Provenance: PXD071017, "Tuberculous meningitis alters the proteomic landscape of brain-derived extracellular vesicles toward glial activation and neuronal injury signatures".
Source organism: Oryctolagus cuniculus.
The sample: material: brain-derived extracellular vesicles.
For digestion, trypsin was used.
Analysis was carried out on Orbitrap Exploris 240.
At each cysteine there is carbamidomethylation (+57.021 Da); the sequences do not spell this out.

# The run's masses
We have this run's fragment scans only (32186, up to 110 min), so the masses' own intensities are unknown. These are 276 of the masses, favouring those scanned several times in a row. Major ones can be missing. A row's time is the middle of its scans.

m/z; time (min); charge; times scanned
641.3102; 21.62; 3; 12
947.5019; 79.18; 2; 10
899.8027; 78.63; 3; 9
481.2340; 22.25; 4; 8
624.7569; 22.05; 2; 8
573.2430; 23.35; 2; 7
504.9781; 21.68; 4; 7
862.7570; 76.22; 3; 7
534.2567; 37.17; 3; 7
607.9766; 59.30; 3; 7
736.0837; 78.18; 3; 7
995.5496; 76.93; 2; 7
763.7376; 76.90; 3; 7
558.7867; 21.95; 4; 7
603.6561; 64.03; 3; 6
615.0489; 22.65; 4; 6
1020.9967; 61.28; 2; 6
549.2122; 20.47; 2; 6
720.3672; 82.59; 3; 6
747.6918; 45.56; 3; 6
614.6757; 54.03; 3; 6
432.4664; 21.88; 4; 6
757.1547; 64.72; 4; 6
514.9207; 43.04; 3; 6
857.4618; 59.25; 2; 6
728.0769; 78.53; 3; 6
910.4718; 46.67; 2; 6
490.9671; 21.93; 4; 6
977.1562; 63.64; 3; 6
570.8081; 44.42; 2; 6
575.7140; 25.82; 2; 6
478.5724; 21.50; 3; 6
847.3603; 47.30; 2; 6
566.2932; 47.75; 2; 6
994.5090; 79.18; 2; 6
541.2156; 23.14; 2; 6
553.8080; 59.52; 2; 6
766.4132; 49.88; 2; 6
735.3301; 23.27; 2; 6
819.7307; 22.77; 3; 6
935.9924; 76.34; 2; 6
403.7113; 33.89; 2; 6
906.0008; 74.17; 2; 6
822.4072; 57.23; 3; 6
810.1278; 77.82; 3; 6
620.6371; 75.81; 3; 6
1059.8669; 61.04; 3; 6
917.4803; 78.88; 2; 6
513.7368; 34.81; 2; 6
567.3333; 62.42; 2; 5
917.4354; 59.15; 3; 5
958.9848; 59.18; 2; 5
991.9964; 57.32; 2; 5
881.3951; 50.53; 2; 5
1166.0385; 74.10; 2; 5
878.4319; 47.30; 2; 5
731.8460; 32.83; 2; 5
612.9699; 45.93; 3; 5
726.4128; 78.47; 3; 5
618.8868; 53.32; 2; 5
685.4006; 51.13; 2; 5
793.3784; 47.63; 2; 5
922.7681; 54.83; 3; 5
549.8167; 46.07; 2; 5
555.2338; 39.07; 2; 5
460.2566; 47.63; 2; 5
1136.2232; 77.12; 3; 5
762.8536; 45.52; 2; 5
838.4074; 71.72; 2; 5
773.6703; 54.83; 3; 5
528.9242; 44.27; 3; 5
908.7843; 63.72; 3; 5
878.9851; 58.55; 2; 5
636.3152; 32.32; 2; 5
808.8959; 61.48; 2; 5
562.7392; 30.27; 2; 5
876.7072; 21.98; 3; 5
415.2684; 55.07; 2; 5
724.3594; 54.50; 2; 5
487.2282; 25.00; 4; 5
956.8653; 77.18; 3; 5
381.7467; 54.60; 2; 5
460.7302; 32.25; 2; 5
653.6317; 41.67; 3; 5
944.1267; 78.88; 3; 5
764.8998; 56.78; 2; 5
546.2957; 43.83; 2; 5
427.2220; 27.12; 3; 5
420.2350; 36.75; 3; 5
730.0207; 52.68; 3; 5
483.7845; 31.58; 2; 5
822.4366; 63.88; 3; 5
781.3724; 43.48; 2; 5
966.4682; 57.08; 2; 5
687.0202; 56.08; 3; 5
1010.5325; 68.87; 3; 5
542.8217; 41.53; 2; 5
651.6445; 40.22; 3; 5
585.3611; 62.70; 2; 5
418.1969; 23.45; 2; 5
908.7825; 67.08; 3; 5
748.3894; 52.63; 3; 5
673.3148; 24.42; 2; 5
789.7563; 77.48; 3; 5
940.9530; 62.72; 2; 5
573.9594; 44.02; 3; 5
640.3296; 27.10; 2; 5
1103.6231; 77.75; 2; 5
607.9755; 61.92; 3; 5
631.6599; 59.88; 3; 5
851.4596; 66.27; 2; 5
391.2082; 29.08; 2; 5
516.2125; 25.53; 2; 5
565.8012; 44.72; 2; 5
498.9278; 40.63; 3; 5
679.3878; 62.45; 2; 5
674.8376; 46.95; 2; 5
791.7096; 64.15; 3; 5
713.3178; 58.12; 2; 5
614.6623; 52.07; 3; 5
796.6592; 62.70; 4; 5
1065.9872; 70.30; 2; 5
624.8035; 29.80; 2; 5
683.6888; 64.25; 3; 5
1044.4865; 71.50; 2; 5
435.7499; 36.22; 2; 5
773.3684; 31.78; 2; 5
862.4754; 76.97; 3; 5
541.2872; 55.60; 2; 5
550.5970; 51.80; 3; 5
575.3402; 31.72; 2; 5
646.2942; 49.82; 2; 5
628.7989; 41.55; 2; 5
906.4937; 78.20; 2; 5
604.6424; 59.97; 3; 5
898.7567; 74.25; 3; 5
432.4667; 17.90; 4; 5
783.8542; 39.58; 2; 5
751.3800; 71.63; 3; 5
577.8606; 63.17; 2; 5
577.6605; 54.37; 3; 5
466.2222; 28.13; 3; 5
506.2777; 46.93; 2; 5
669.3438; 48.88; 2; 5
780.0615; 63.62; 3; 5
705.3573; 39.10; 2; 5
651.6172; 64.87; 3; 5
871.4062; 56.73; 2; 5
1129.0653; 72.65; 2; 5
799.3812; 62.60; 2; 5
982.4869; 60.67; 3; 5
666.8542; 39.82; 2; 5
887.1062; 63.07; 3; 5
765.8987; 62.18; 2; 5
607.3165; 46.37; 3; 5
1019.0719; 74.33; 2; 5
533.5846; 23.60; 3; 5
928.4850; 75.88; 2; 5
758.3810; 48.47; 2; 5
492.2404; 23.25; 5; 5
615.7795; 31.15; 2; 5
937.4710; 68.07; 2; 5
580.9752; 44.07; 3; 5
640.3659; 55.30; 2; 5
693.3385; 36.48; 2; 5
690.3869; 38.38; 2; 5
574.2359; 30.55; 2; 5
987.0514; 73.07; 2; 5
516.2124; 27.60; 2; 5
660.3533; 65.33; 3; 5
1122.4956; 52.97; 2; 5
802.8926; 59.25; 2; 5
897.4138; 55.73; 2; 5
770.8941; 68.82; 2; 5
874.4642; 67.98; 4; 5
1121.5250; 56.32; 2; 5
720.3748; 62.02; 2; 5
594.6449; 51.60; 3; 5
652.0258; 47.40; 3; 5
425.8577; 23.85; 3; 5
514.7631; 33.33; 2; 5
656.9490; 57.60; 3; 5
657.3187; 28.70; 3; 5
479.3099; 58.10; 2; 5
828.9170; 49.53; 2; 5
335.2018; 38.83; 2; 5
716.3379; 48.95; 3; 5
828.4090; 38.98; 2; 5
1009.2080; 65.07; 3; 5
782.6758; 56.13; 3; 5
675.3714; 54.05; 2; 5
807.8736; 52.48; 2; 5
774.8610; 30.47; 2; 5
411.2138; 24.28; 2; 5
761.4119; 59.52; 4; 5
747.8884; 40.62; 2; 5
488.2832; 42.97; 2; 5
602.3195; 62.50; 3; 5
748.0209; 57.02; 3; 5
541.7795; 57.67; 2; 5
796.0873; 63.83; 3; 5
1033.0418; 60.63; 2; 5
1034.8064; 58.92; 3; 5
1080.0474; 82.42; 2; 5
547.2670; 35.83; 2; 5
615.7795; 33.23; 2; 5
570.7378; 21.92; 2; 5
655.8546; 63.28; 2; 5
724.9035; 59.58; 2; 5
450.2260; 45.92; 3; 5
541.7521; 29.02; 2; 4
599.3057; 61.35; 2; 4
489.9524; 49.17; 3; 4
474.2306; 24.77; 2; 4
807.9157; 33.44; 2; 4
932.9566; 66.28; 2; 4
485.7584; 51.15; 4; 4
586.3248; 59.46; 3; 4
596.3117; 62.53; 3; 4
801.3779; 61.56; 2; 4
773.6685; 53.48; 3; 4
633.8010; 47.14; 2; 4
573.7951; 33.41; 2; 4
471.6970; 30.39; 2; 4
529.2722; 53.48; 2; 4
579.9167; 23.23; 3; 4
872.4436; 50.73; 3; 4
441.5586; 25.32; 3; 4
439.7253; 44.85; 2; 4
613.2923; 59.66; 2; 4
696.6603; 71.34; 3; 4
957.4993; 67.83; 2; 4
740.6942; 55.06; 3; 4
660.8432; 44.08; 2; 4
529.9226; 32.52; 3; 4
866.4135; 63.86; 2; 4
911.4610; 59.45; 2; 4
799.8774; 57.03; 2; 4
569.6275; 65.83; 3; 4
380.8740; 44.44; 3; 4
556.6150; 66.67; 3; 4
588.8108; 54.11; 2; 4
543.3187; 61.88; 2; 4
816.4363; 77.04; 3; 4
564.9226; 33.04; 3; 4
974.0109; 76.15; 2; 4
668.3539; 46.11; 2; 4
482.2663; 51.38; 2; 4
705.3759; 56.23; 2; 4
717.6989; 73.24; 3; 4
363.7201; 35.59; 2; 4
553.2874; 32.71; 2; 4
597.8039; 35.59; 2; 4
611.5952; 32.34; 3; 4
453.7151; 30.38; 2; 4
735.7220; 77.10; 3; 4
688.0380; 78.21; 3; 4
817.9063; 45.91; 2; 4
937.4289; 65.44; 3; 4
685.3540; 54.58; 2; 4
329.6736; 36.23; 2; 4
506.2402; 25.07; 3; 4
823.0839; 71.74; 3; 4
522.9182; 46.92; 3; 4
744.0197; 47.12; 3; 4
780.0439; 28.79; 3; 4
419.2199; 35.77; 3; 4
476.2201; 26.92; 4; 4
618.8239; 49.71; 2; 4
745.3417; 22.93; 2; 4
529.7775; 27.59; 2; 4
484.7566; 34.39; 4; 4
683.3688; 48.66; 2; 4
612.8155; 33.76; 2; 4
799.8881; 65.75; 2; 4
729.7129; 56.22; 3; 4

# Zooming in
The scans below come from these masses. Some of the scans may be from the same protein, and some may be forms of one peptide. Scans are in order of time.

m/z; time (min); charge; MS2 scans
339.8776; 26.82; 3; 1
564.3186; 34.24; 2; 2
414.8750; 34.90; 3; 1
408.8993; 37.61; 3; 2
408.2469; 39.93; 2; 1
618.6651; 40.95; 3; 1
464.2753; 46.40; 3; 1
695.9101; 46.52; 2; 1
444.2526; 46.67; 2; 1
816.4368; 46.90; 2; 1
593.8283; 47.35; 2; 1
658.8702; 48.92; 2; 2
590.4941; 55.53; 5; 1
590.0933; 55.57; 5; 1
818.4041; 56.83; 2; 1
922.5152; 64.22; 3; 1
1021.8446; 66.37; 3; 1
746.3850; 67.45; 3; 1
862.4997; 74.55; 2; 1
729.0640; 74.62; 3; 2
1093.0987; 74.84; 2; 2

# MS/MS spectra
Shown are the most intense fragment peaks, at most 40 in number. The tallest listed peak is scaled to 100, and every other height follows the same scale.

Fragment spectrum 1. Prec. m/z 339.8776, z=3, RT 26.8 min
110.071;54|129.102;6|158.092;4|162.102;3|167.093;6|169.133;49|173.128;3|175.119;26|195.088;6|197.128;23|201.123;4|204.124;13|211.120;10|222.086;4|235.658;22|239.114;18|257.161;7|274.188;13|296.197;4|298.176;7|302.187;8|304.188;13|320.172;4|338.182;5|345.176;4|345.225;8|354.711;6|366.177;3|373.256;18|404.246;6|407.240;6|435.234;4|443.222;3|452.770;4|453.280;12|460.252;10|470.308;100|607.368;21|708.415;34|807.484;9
Peak identities:
y1	175.119
y2	274.188
y3	373.256
y4	470.308
y4^2+	235.658
y5	607.368
y5^2+	304.188
y6	708.415
y6^2+	354.711
y7	807.484
y7^2+	404.246
y8^2+	452.770
y1-17	158.092
y2-17	257.161
y4-17	453.280
internal-PV-28	169.133
internal-VT-28	173.128
internal-PV	197.128
internal-VT	201.123
internal-TH-28	211.120
internal-TH	239.114
internal-PVV	296.197
internal-PVT	298.176
internal-VTH-18	320.172
internal-VTH	338.182
internal-PVTH	435.234
H immonium	110.071
Sequences that fit:
* LPVTHPVVR (confidence 0.99)
Source protein: Alpha-2-macroglobulin (A2M, G1SQ70)

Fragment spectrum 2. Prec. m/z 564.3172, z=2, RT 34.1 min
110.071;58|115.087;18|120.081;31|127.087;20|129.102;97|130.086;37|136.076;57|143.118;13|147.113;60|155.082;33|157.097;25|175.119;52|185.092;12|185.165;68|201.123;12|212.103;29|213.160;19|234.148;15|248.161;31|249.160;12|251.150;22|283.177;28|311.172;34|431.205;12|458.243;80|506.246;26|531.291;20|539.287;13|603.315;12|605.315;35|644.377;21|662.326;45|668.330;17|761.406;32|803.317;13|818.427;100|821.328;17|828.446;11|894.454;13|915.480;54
Peak identities:
y1	147.113
y2	248.161
y4	506.246
y5	605.315
y7	761.406
y8	818.427
y9	915.480
y9^2+	458.243
b2	213.160
y1-18	129.102
y1-17	130.086
a2	185.165
internal-PG-28	127.087
internal-PG	155.082
internal-GV	157.097
internal-PGG	212.103
internal-VPGG	311.172
internal-PGGVVE	539.287
Sequences that fit:
* LVPGGVVEETK (confidence 0.99)
Source protein: 2-iminobutanoate/2-iminopropanoate deaminase (LOC100353046, A0A5F9DJ89)

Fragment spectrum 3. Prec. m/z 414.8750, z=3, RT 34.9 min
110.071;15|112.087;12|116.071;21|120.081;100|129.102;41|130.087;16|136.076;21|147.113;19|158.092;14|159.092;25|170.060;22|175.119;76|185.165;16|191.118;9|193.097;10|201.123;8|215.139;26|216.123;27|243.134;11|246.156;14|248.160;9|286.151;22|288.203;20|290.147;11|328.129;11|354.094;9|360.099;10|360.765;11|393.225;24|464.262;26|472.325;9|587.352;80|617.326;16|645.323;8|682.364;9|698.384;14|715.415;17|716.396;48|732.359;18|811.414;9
Peak identities:
y1	175.119
y2	246.156
y3	393.225
y4	464.262
y6	682.364
y7	811.414
y1-17	158.092
R-17 immonium	112.087
F immonium	120.081
Sequences that fit:
* STDKEAFAFAR (confidence 0.99)
Source protein: Cystathionine beta-synthase (CBS, Q9N0V7)

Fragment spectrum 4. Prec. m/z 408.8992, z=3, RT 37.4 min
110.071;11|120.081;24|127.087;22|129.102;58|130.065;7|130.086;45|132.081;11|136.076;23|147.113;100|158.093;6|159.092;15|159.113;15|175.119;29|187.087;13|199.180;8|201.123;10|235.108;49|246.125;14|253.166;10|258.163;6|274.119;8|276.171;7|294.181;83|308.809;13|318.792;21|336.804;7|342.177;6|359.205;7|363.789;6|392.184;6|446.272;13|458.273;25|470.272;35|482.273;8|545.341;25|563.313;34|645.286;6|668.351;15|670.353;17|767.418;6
Peak identities:
y1	175.119
y3	359.205
y4	458.273
y6	670.353
y8^2+	470.272
y9^2+	563.313
b6	767.418
b8^2+	482.273
y1-17	158.093
y3-17	342.177
a2	258.163
W immonium	159.092
Sequences that fit:
* VWIRPDVPSR (confidence 0.99)
Source protein: Cystathionine beta-synthase (CBS, Q9N0V7)

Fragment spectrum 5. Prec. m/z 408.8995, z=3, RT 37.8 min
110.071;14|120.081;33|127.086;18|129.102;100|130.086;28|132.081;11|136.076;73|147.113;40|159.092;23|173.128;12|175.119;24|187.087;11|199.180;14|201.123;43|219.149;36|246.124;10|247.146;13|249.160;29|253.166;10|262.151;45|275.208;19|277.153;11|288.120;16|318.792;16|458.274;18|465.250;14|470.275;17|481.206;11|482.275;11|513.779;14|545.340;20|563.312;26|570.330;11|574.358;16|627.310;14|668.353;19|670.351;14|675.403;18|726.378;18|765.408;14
The same precursor as scan 4 and at about the same time. Shared peaks include that scan's b8^2+, y1, y4, y6, y8^2+ and y9^2+.
Peak identities:
y1	175.119
y2	262.151
y4	458.274
y6	670.351
y8^2+	470.275
y9^2+	563.312
b8^2+	482.275
W immonium	159.092
Sequences that fit:
* VWIRPDVPSR (confidence 0.98)
Source protein: Cystathionine beta-synthase (CBS, Q9N0V7)

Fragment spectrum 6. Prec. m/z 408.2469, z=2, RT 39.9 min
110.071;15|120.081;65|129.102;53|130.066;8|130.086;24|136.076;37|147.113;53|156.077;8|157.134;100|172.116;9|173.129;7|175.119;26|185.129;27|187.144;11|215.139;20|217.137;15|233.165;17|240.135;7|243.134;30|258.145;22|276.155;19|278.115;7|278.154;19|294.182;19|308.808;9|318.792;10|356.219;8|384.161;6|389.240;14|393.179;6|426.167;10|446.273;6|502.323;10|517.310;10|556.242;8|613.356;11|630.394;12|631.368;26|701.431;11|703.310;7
Peak identities:
y1	147.113
y2	276.155
y3	389.240
y4	502.323
y5	631.368
b2	185.129
y1-18	129.102
y1-17	130.086
y2-18	258.145
y5-18	613.356
a2	157.134
internal-IEL	356.219
Sequences that fit:
* AIELLEK (confidence 0.98)
Source protein: Protein lin-7 homolog (LIN7A, G1SLA4)
Likely co-fragmented peptide: IALALASR (2+), giving y1 175.119, y4 446.273, y5 517.310, y6 630.394, y7 701.431

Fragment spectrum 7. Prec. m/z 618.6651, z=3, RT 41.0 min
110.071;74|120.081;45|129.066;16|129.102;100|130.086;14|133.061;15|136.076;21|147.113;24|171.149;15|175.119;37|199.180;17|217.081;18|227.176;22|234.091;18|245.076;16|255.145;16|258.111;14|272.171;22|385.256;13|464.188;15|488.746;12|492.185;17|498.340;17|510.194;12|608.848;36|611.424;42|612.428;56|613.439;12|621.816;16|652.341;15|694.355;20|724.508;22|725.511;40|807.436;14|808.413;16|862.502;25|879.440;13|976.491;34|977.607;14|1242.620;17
Peak identities:
y1	175.119
y5	694.355
y6	807.436
y10	1242.620
y10^2+	621.816
H immonium	110.071
Y immonium	136.076
Sequences that fit:
* LKQEIPNSHILDQYR (confidence 0.90)
Source protein: Cystathionine beta-synthase (CBS, Q9N0V7)
Likely co-fragmented peptide: EQDHIIIIPR (2+), giving b2 258.111, y2 272.171, y3 385.256, y4 498.340, b4 510.194, y5 611.424, y6 724.508

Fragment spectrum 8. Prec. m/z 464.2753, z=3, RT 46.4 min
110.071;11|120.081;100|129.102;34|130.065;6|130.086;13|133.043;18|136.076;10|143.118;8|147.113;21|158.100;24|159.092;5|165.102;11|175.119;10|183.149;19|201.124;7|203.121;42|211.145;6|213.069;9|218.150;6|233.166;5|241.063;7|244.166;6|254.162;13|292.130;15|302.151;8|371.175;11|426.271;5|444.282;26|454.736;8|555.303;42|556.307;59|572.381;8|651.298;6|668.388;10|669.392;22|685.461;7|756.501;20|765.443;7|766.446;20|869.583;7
Peak identities:
y1	147.113
y4	444.282
y5	572.381
y6	685.461
y7	756.501
y8	869.583
y1-18	129.102
y1-17	130.086
y4-18	426.271
a2	203.121
internal-SGF	292.130
F immonium	120.081
Sequences that fit:
* MVSGFIALKPTVK (confidence 0.99)
Source protein: Alpha-2-macroglobulin (A2M, G1SQ70)

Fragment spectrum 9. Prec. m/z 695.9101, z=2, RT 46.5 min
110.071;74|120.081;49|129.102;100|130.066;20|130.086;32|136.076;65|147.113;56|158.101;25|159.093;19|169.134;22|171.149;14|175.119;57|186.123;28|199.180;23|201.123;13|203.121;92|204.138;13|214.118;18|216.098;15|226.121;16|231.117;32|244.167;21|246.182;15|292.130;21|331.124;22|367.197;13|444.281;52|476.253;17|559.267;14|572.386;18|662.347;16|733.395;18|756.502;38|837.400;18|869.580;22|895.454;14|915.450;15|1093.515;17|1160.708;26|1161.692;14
The same neutral mass as scan 8, in a different charge state and at about the same time. Shared peaks include that scan's y1, y4, y5, y7 and y8.
Peak identities:
y1	147.113
y2	246.182
y4	444.281
y5	572.386
y7	756.502
y8	869.580
y11	1160.708
b2	231.117
y1-18	129.102
y1-17	130.086
a2	203.121
internal-SGF	292.130
F immonium	120.081
Sequences that fit:
* MVSGFIALKPTVK (confidence 0.99)
Source protein: Alpha-2-macroglobulin (A2M, G1SQ70)

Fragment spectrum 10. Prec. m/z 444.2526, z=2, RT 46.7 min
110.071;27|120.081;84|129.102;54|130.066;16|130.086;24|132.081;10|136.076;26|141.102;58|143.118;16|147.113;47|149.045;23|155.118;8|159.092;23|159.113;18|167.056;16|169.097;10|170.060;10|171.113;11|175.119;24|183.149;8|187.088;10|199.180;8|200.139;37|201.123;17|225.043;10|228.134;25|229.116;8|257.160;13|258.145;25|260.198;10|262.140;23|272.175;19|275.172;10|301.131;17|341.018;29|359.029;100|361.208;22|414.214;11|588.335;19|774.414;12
Peak identities:
y1	147.113
y2	262.140
y3	361.208
y5	588.335
y6	774.414
b3	414.214
y1-18	129.102
y1-17	130.086
a2	272.175
W immonium	159.092
Sequences that fit:
* LWNIVDK (confidence 0.99)
Source protein: Propionate--CoA ligase (ACSS2, A0A5F9DHN3)

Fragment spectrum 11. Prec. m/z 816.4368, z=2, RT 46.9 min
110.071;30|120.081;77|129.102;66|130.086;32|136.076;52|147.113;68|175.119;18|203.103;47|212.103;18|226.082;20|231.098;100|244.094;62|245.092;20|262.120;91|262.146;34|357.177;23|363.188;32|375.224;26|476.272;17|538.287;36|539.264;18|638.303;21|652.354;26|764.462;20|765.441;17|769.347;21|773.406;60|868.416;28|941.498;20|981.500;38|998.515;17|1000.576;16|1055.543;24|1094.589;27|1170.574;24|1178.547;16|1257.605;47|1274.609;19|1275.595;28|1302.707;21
Peak identities:
y1	147.113
y3	375.224
y4	538.287
y6	764.462
y8	1000.576
y11	1302.707
b2	231.098
b7	769.347
b8	868.416
b9	981.500
b10	1094.589
y1-18	129.102
y1-17	130.086
a2	203.103
H immonium	110.071
Y immonium	136.076
Sequences that fit:
* TEVSTNHVLIYLDK (confidence 0.99)
Source protein: Alpha-2-macroglobulin (A2M, G1SQ70)
Likely co-fragmented peptide: QDLPNAMNAAEITDK (2+), giving b2 244.094, b3 357.177, y3 363.188, y4 476.272, y12 1274.609

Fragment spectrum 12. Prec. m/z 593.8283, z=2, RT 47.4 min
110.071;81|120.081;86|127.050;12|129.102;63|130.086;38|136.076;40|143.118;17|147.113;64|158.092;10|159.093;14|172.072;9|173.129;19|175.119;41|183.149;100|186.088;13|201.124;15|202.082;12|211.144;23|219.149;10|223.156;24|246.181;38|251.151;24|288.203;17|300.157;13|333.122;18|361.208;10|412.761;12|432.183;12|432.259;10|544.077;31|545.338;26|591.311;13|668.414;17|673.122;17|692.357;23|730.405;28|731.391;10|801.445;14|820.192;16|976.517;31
Peak identities:
y1	147.113
y2	246.181
y3	361.208
y9	976.517
b2	211.144
y1-18	129.102
y1-17	130.086
a2	183.149
internal-IAD	300.157
internal-SNM	333.122
Sequences that fit:
* PISNMVIADVK (confidence 0.99)
Source protein: Alpha-2-macroglobulin (A2M, G1SQ70)

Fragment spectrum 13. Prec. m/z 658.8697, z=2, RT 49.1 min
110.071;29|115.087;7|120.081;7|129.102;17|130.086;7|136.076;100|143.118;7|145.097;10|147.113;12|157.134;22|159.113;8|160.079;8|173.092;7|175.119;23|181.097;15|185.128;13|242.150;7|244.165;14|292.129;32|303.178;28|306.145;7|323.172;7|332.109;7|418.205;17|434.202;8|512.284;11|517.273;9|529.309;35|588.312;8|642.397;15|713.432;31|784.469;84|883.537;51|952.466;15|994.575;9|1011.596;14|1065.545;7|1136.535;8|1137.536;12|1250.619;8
Peak identities:
y1	175.119
y5	529.309
y6	642.397
y7	713.432
y8	784.469
y9	883.537
y10	1011.596
b3	306.145
b4	434.202
y5-17	512.284
y10-17	994.575
a2	115.087
internal-VAA	242.150
internal-YQ	292.129
Y immonium	136.076
Sequences that fit:
* AAYQVAALPLGSR (confidence 0.99)
Source protein: 2-iminobutanoate/2-iminopropanoate deaminase (LOC100353046, A0A5F9DJ89)
Likely co-fragmented peptide: LASTLVHLGEYQAAVDGAR (3+), giving b2 185.128, y3 303.178, y4 418.205, y5 517.273, y6 588.312, y11 1136.535

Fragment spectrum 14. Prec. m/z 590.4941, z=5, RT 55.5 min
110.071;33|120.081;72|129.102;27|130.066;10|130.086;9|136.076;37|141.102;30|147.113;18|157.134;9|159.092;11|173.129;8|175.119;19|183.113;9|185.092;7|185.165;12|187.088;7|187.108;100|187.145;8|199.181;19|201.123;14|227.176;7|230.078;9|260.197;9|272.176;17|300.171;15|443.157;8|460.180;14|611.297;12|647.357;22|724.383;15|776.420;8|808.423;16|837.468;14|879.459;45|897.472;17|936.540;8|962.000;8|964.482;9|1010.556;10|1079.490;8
Peak identities:
y1	175.119
y7	897.472
y8	1010.556
y11^2+	647.357
y7-18	879.459
a2	157.134
H immonium	110.071
F immonium	120.081
Sequences that fit:
* IAQNDHDLGDTSTVADPSVISHLFTHR selected as M+2 (confidence 0.60)
* anything else (confidence 0.40)
Source protein: Propionate--CoA ligase (ACSS2, A0A5F9DHN3), if the peptide is right

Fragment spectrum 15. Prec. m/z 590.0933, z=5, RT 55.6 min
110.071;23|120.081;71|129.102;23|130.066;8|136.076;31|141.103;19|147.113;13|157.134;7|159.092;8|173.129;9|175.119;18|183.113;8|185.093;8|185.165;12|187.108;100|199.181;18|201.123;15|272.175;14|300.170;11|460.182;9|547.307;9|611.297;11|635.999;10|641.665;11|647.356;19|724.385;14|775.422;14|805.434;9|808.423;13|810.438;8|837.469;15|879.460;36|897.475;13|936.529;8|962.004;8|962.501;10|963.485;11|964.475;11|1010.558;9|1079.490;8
Peak identities:
y1	175.119
y6	810.438
y7	897.475
y8	1010.558
y11^2+	647.356
b10	1079.490
y7-18	879.460
a2	157.134
H immonium	110.071
F immonium	120.081
Sequences that fit:
* IAQNDHDLGDTSTVADPSVISHLFTHR (confidence 0.60)
* anything else (confidence 0.40)
Source protein: Propionate--CoA ligase (ACSS2, A0A5F9DHN3), if the peptide is right

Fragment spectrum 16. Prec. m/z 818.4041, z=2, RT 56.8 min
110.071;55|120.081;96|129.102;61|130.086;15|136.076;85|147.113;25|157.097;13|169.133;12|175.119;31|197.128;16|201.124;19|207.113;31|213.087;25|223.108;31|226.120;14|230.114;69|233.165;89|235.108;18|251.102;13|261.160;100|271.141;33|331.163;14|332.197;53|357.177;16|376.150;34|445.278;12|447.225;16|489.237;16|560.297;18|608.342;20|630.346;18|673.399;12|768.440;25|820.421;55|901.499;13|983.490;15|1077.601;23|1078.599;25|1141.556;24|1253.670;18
Peak identities:
y1	147.113
y4	445.278
y5	608.342
y7	820.421
y8	983.490
y10	1141.556
b2	261.160
b3	332.197
y1-18	129.102
y1-17	130.086
a2	233.165
internal-AY-28	207.113
internal-PD	213.087
internal-AY	235.108
internal-YPD	376.150
internal-PDYI	489.237
F immonium	120.081
Y immonium	136.076
Sequences that fit:
* LFAYGTYPDYIANK (confidence 0.98)
Source protein: COP9 signalosome subunit 7B (COPS7B, A0A5F9DPK6)

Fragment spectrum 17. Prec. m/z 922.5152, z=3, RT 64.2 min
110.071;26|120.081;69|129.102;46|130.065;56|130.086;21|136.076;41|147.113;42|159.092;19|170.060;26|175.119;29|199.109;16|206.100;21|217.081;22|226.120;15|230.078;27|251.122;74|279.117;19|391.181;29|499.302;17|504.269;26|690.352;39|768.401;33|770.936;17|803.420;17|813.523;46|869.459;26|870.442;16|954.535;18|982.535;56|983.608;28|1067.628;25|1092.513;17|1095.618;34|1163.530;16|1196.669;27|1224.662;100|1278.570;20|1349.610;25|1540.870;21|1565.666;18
Peak identities:
y1	147.113
y9	813.523
y17	1540.870
y17^2+	770.936
b5	499.302
b8	768.401
b9	869.459
b10	982.535
b11	1095.618
b12	1224.662
y1-18	129.102
y1-17	130.086
a10	954.535
a11	1067.628
a12	1196.669
Sequences that fit:
* AGTLRPGDTIIEPTSGNTGIGLALAAAVK selected as M+1 (confidence 0.90)
Source protein: Cystathionine beta-synthase (CBS, Q9N0V7)

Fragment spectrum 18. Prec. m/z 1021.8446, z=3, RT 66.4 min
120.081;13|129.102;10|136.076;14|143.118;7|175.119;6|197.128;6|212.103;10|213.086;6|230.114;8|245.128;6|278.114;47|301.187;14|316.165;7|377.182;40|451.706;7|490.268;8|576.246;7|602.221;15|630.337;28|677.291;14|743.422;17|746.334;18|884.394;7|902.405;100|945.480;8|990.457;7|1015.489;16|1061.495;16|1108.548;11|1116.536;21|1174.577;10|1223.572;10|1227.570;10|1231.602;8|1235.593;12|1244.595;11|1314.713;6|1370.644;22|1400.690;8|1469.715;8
Peak identities:
y3	301.187
y5	576.246
y6	677.291
y8	902.405
y8^2+	451.706
y9	1015.489
y10	1116.536
y11	1244.595
y13	1400.690
y21^2+	1174.577
b2	278.114
b3	377.182
b4	490.268
b10	1235.593
y1-18	129.102
y8-18	884.394
y11-17	1227.570
internal-QT-18	212.103
internal-QT	230.114
internal-FP	245.128
internal-PFA	316.165
internal-PQTCD	602.221
internal-PEKEDF	746.334
F immonium	120.081
Y immonium	136.076
Sequences that fit:
* YNVLPEKEDFPFALGVQTLPQTCDGPK (confidence 0.99)
Source protein: Alpha-2-macroglobulin (A2M, G1SQ70)
Likely co-fragmented peptide: LTETQVFDYSDIPNFPR (2+), giving y1 175.119, y5 630.337, y6 743.422, y8 945.480, y9 1108.548, y10 1223.572, y11 1370.644, y12 1469.715

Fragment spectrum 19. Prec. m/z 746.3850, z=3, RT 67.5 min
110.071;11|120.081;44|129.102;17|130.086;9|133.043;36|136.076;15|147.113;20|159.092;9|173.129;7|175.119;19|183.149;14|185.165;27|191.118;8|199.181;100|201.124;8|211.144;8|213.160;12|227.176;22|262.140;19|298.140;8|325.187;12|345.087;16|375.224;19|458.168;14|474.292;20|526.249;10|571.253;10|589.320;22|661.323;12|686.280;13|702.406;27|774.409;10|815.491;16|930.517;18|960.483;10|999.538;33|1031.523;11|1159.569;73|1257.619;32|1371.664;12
Peak identities:
y1	175.119
y4	661.323
y5	774.409
y6	960.483
y7	1031.523
y9	1257.619
y10	1371.664
b2	213.160
a2	185.165
internal-PEA	298.140
internal-PIN	325.187
H immonium	110.071
Y immonium	136.076
W immonium	159.092
Sequences that fit:
* VLGTVGEPINPEAWLWYHR (confidence 0.90)
Source protein: Propionate--CoA ligase (ACSS2, A0A5F9DHN3)

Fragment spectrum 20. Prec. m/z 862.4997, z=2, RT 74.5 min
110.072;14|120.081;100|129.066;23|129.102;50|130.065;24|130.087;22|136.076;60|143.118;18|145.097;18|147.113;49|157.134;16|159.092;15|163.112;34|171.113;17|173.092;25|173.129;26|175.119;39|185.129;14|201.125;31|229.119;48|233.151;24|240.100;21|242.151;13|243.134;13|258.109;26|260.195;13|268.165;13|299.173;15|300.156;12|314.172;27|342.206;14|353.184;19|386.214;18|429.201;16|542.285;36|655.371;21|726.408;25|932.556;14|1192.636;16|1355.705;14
Peak identities:
y2	233.151
b2	229.119
b3	342.206
b5	542.285
b6	655.371
b7	726.408
a2	201.125
Sequences that fit:
* VEIEAIAVQGPLSIATL (confidence 0.90)
Source protein: 2-iminobutanoate/2-iminopropanoate deaminase (LOC100353046, A0A5F9DJ89)

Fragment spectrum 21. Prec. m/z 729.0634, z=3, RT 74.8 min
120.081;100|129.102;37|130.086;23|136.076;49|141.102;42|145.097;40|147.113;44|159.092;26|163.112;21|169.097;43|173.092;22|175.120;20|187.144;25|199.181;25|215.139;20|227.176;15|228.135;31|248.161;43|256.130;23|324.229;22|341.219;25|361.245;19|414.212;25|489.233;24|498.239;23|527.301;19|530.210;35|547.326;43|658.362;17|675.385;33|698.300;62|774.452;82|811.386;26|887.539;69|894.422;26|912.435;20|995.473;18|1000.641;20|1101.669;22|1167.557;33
Peak identities:
y1	147.113
y2	248.161
y3	361.245
y4	547.326
y5	675.385
y6	774.452
y7	887.539
y9	1101.669
b2	169.097
b7	698.300
b8	811.386
b9	912.435
y1-18	129.102
y1-17	130.086
y5-17	658.362
b9-18	894.422
b10-18	995.473
b12-18	1167.557
a2	141.102
internal-TA-28	145.097
internal-TA	173.092
internal-LT-28	187.144
internal-LI-28	199.181
internal-LT	215.139
internal-LI	227.176
internal-VQ	228.135
internal-IVQ	341.219
internal-VQW	414.212
internal-IVQW	527.301
internal-PTSED	530.210
W immonium	159.092
Sequences that fit:
* PAPTSEDLTTATLIVQWITK (confidence 0.99)
Source protein: Alpha-2-macroglobulin (A2M, G1SQ70)

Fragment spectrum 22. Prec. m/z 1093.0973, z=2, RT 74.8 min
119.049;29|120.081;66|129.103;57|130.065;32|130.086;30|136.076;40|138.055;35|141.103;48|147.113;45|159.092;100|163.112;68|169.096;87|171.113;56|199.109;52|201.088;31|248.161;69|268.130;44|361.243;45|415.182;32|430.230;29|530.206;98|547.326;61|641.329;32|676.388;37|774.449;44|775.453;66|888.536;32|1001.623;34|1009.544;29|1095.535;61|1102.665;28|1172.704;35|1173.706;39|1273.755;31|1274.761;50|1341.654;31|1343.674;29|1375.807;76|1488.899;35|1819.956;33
Same neutral mass as scan 21, at another charge and at about the same time. The peaks in common include scan 21's b2, y1, y2, y3, y4 and y6.
Peak identities:
y1	147.113
y2	248.161
y3	361.243
y4	547.326
y6	774.449
y10	1172.704
y11	1273.755
b2	169.096
y1-18	129.103
y1-17	130.086
a2	141.103
internal-PTSE	415.182
internal-PTSED	530.206
W immonium	159.092
y10 isotope	1173.706
Sequences that fit:
* PAPTSEDLTTATLIVQWITK (confidence 0.90)
Source protein: Alpha-2-macroglobulin (A2M, G1SQ70)

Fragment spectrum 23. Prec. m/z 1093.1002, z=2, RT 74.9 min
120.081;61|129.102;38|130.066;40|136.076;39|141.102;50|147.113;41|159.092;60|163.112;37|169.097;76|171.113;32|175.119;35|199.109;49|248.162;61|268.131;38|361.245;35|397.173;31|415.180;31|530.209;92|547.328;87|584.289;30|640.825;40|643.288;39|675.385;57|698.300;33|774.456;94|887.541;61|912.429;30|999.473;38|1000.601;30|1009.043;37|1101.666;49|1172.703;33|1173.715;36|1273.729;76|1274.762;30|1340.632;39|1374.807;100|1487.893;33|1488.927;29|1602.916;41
Same precursor as scan 22 and at about the same time. Recurring here: scan 22's b2, y1, y2, y3, y4, y6 and y10.
Peak identities:
y1	147.113
y2	248.162
y3	361.245
y4	547.328
y5	675.385
y6	774.456
y7	887.541
y9	1101.666
y10	1172.703
y12	1374.807
y13	1487.893
y14	1602.916
y18^2+	1009.043
b2	169.097
b7	698.300
b9	912.429
y1-18	129.102
a2	141.102
internal-PT-28	171.113
internal-PT	199.109
internal-PTSED	530.209
W immonium	159.092
y10 isotope	1173.715
Sequences that fit:
* PAPTSEDLTTATLIVQWITK (confidence 0.90)
Source protein: Alpha-2-macroglobulin (A2M, G1SQ70)

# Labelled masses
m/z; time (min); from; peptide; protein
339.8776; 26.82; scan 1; LPVTHPVVR; A2M
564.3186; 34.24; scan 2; LVPGGVVEETK; 2-iminobutanoate/2-iminopropanoate deaminase (A0A5F9DJ89)
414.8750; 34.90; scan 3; STDKEAFAFAR; CBS
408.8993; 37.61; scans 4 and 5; VWIRPDVPSR; CBS
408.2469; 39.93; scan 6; AIELLEK; LIN7A
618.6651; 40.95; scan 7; LKQEIPNSHILDQYR; CBS
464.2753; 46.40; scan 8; MVSGFIALKPTVK; A2M
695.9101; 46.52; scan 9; MVSGFIALKPTVK; A2M
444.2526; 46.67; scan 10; LWNIVDK; ACSS2
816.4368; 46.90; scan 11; TEVSTNHVLIYLDK; A2M
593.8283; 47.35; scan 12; PISNMVIADVK; A2M
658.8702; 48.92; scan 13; AAYQVAALPLGSR; 2-iminobutanoate/2-iminopropanoate deaminase (A0A5F9DJ89)
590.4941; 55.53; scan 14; IAQNDHDLGDTSTVADPSVISHLFTHR selected as M+2 (uncertain); ACSS2, if the peptide is right
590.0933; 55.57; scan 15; IAQNDHDLGDTSTVADPSVISHLFTHR (uncertain); ACSS2, if the peptide is right
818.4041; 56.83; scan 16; LFAYGTYPDYIANK; COPS7B
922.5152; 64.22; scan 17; AGTLRPGDTIIEPTSGNTGIGLALAAAVK selected as M+1; CBS
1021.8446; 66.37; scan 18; YNVLPEKEDFPFALGVQTLPQTCDGPK; A2M
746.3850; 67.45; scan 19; VLGTVGEPINPEAWLWYHR; ACSS2
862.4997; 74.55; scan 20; VEIEAIAVQGPLSIATL; 2-iminobutanoate/2-iminopropanoate deaminase (A0A5F9DJ89)
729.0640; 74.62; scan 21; PAPTSEDLTTATLIVQWITK; A2M
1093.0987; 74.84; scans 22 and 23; PAPTSEDLTTATLIVQWITK; A2M

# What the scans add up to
- Scans 1, 8, 9, 11, 12, 18, 21, 22 and 23: 6 peptides of Alpha-2-macroglobulin (A2M, G1SQ70). These scans cover residues 1112-1120, 1214-1233, 1323-1349, 1367-1390 and 1401-1414 of its 1467 residues.
- Scans 2, 13 and 20: 3 peptides of 2-iminobutanoate/2-iminopropanoate deaminase (LOC100353046, A0A5F9DJ89). These scans cover residues 46-56 and 108-137 of its 137 residues.
- Scans 3, 4, 5, 7 and 17: 4 peptides of Cystathionine beta-synthase (CBS, Q9N0V7). These scans cover residues 42-51, 133-161, 210-224 and 326-336 of its 551 residues.
- Scans 10 and 19: 2 peptides of Propionate--CoA ligase (ACSS2, A0A5F9DHN3). These scans cover residues 511-517 and 551-569 of its 818 residues. Scans 14 and 15 may belong here too.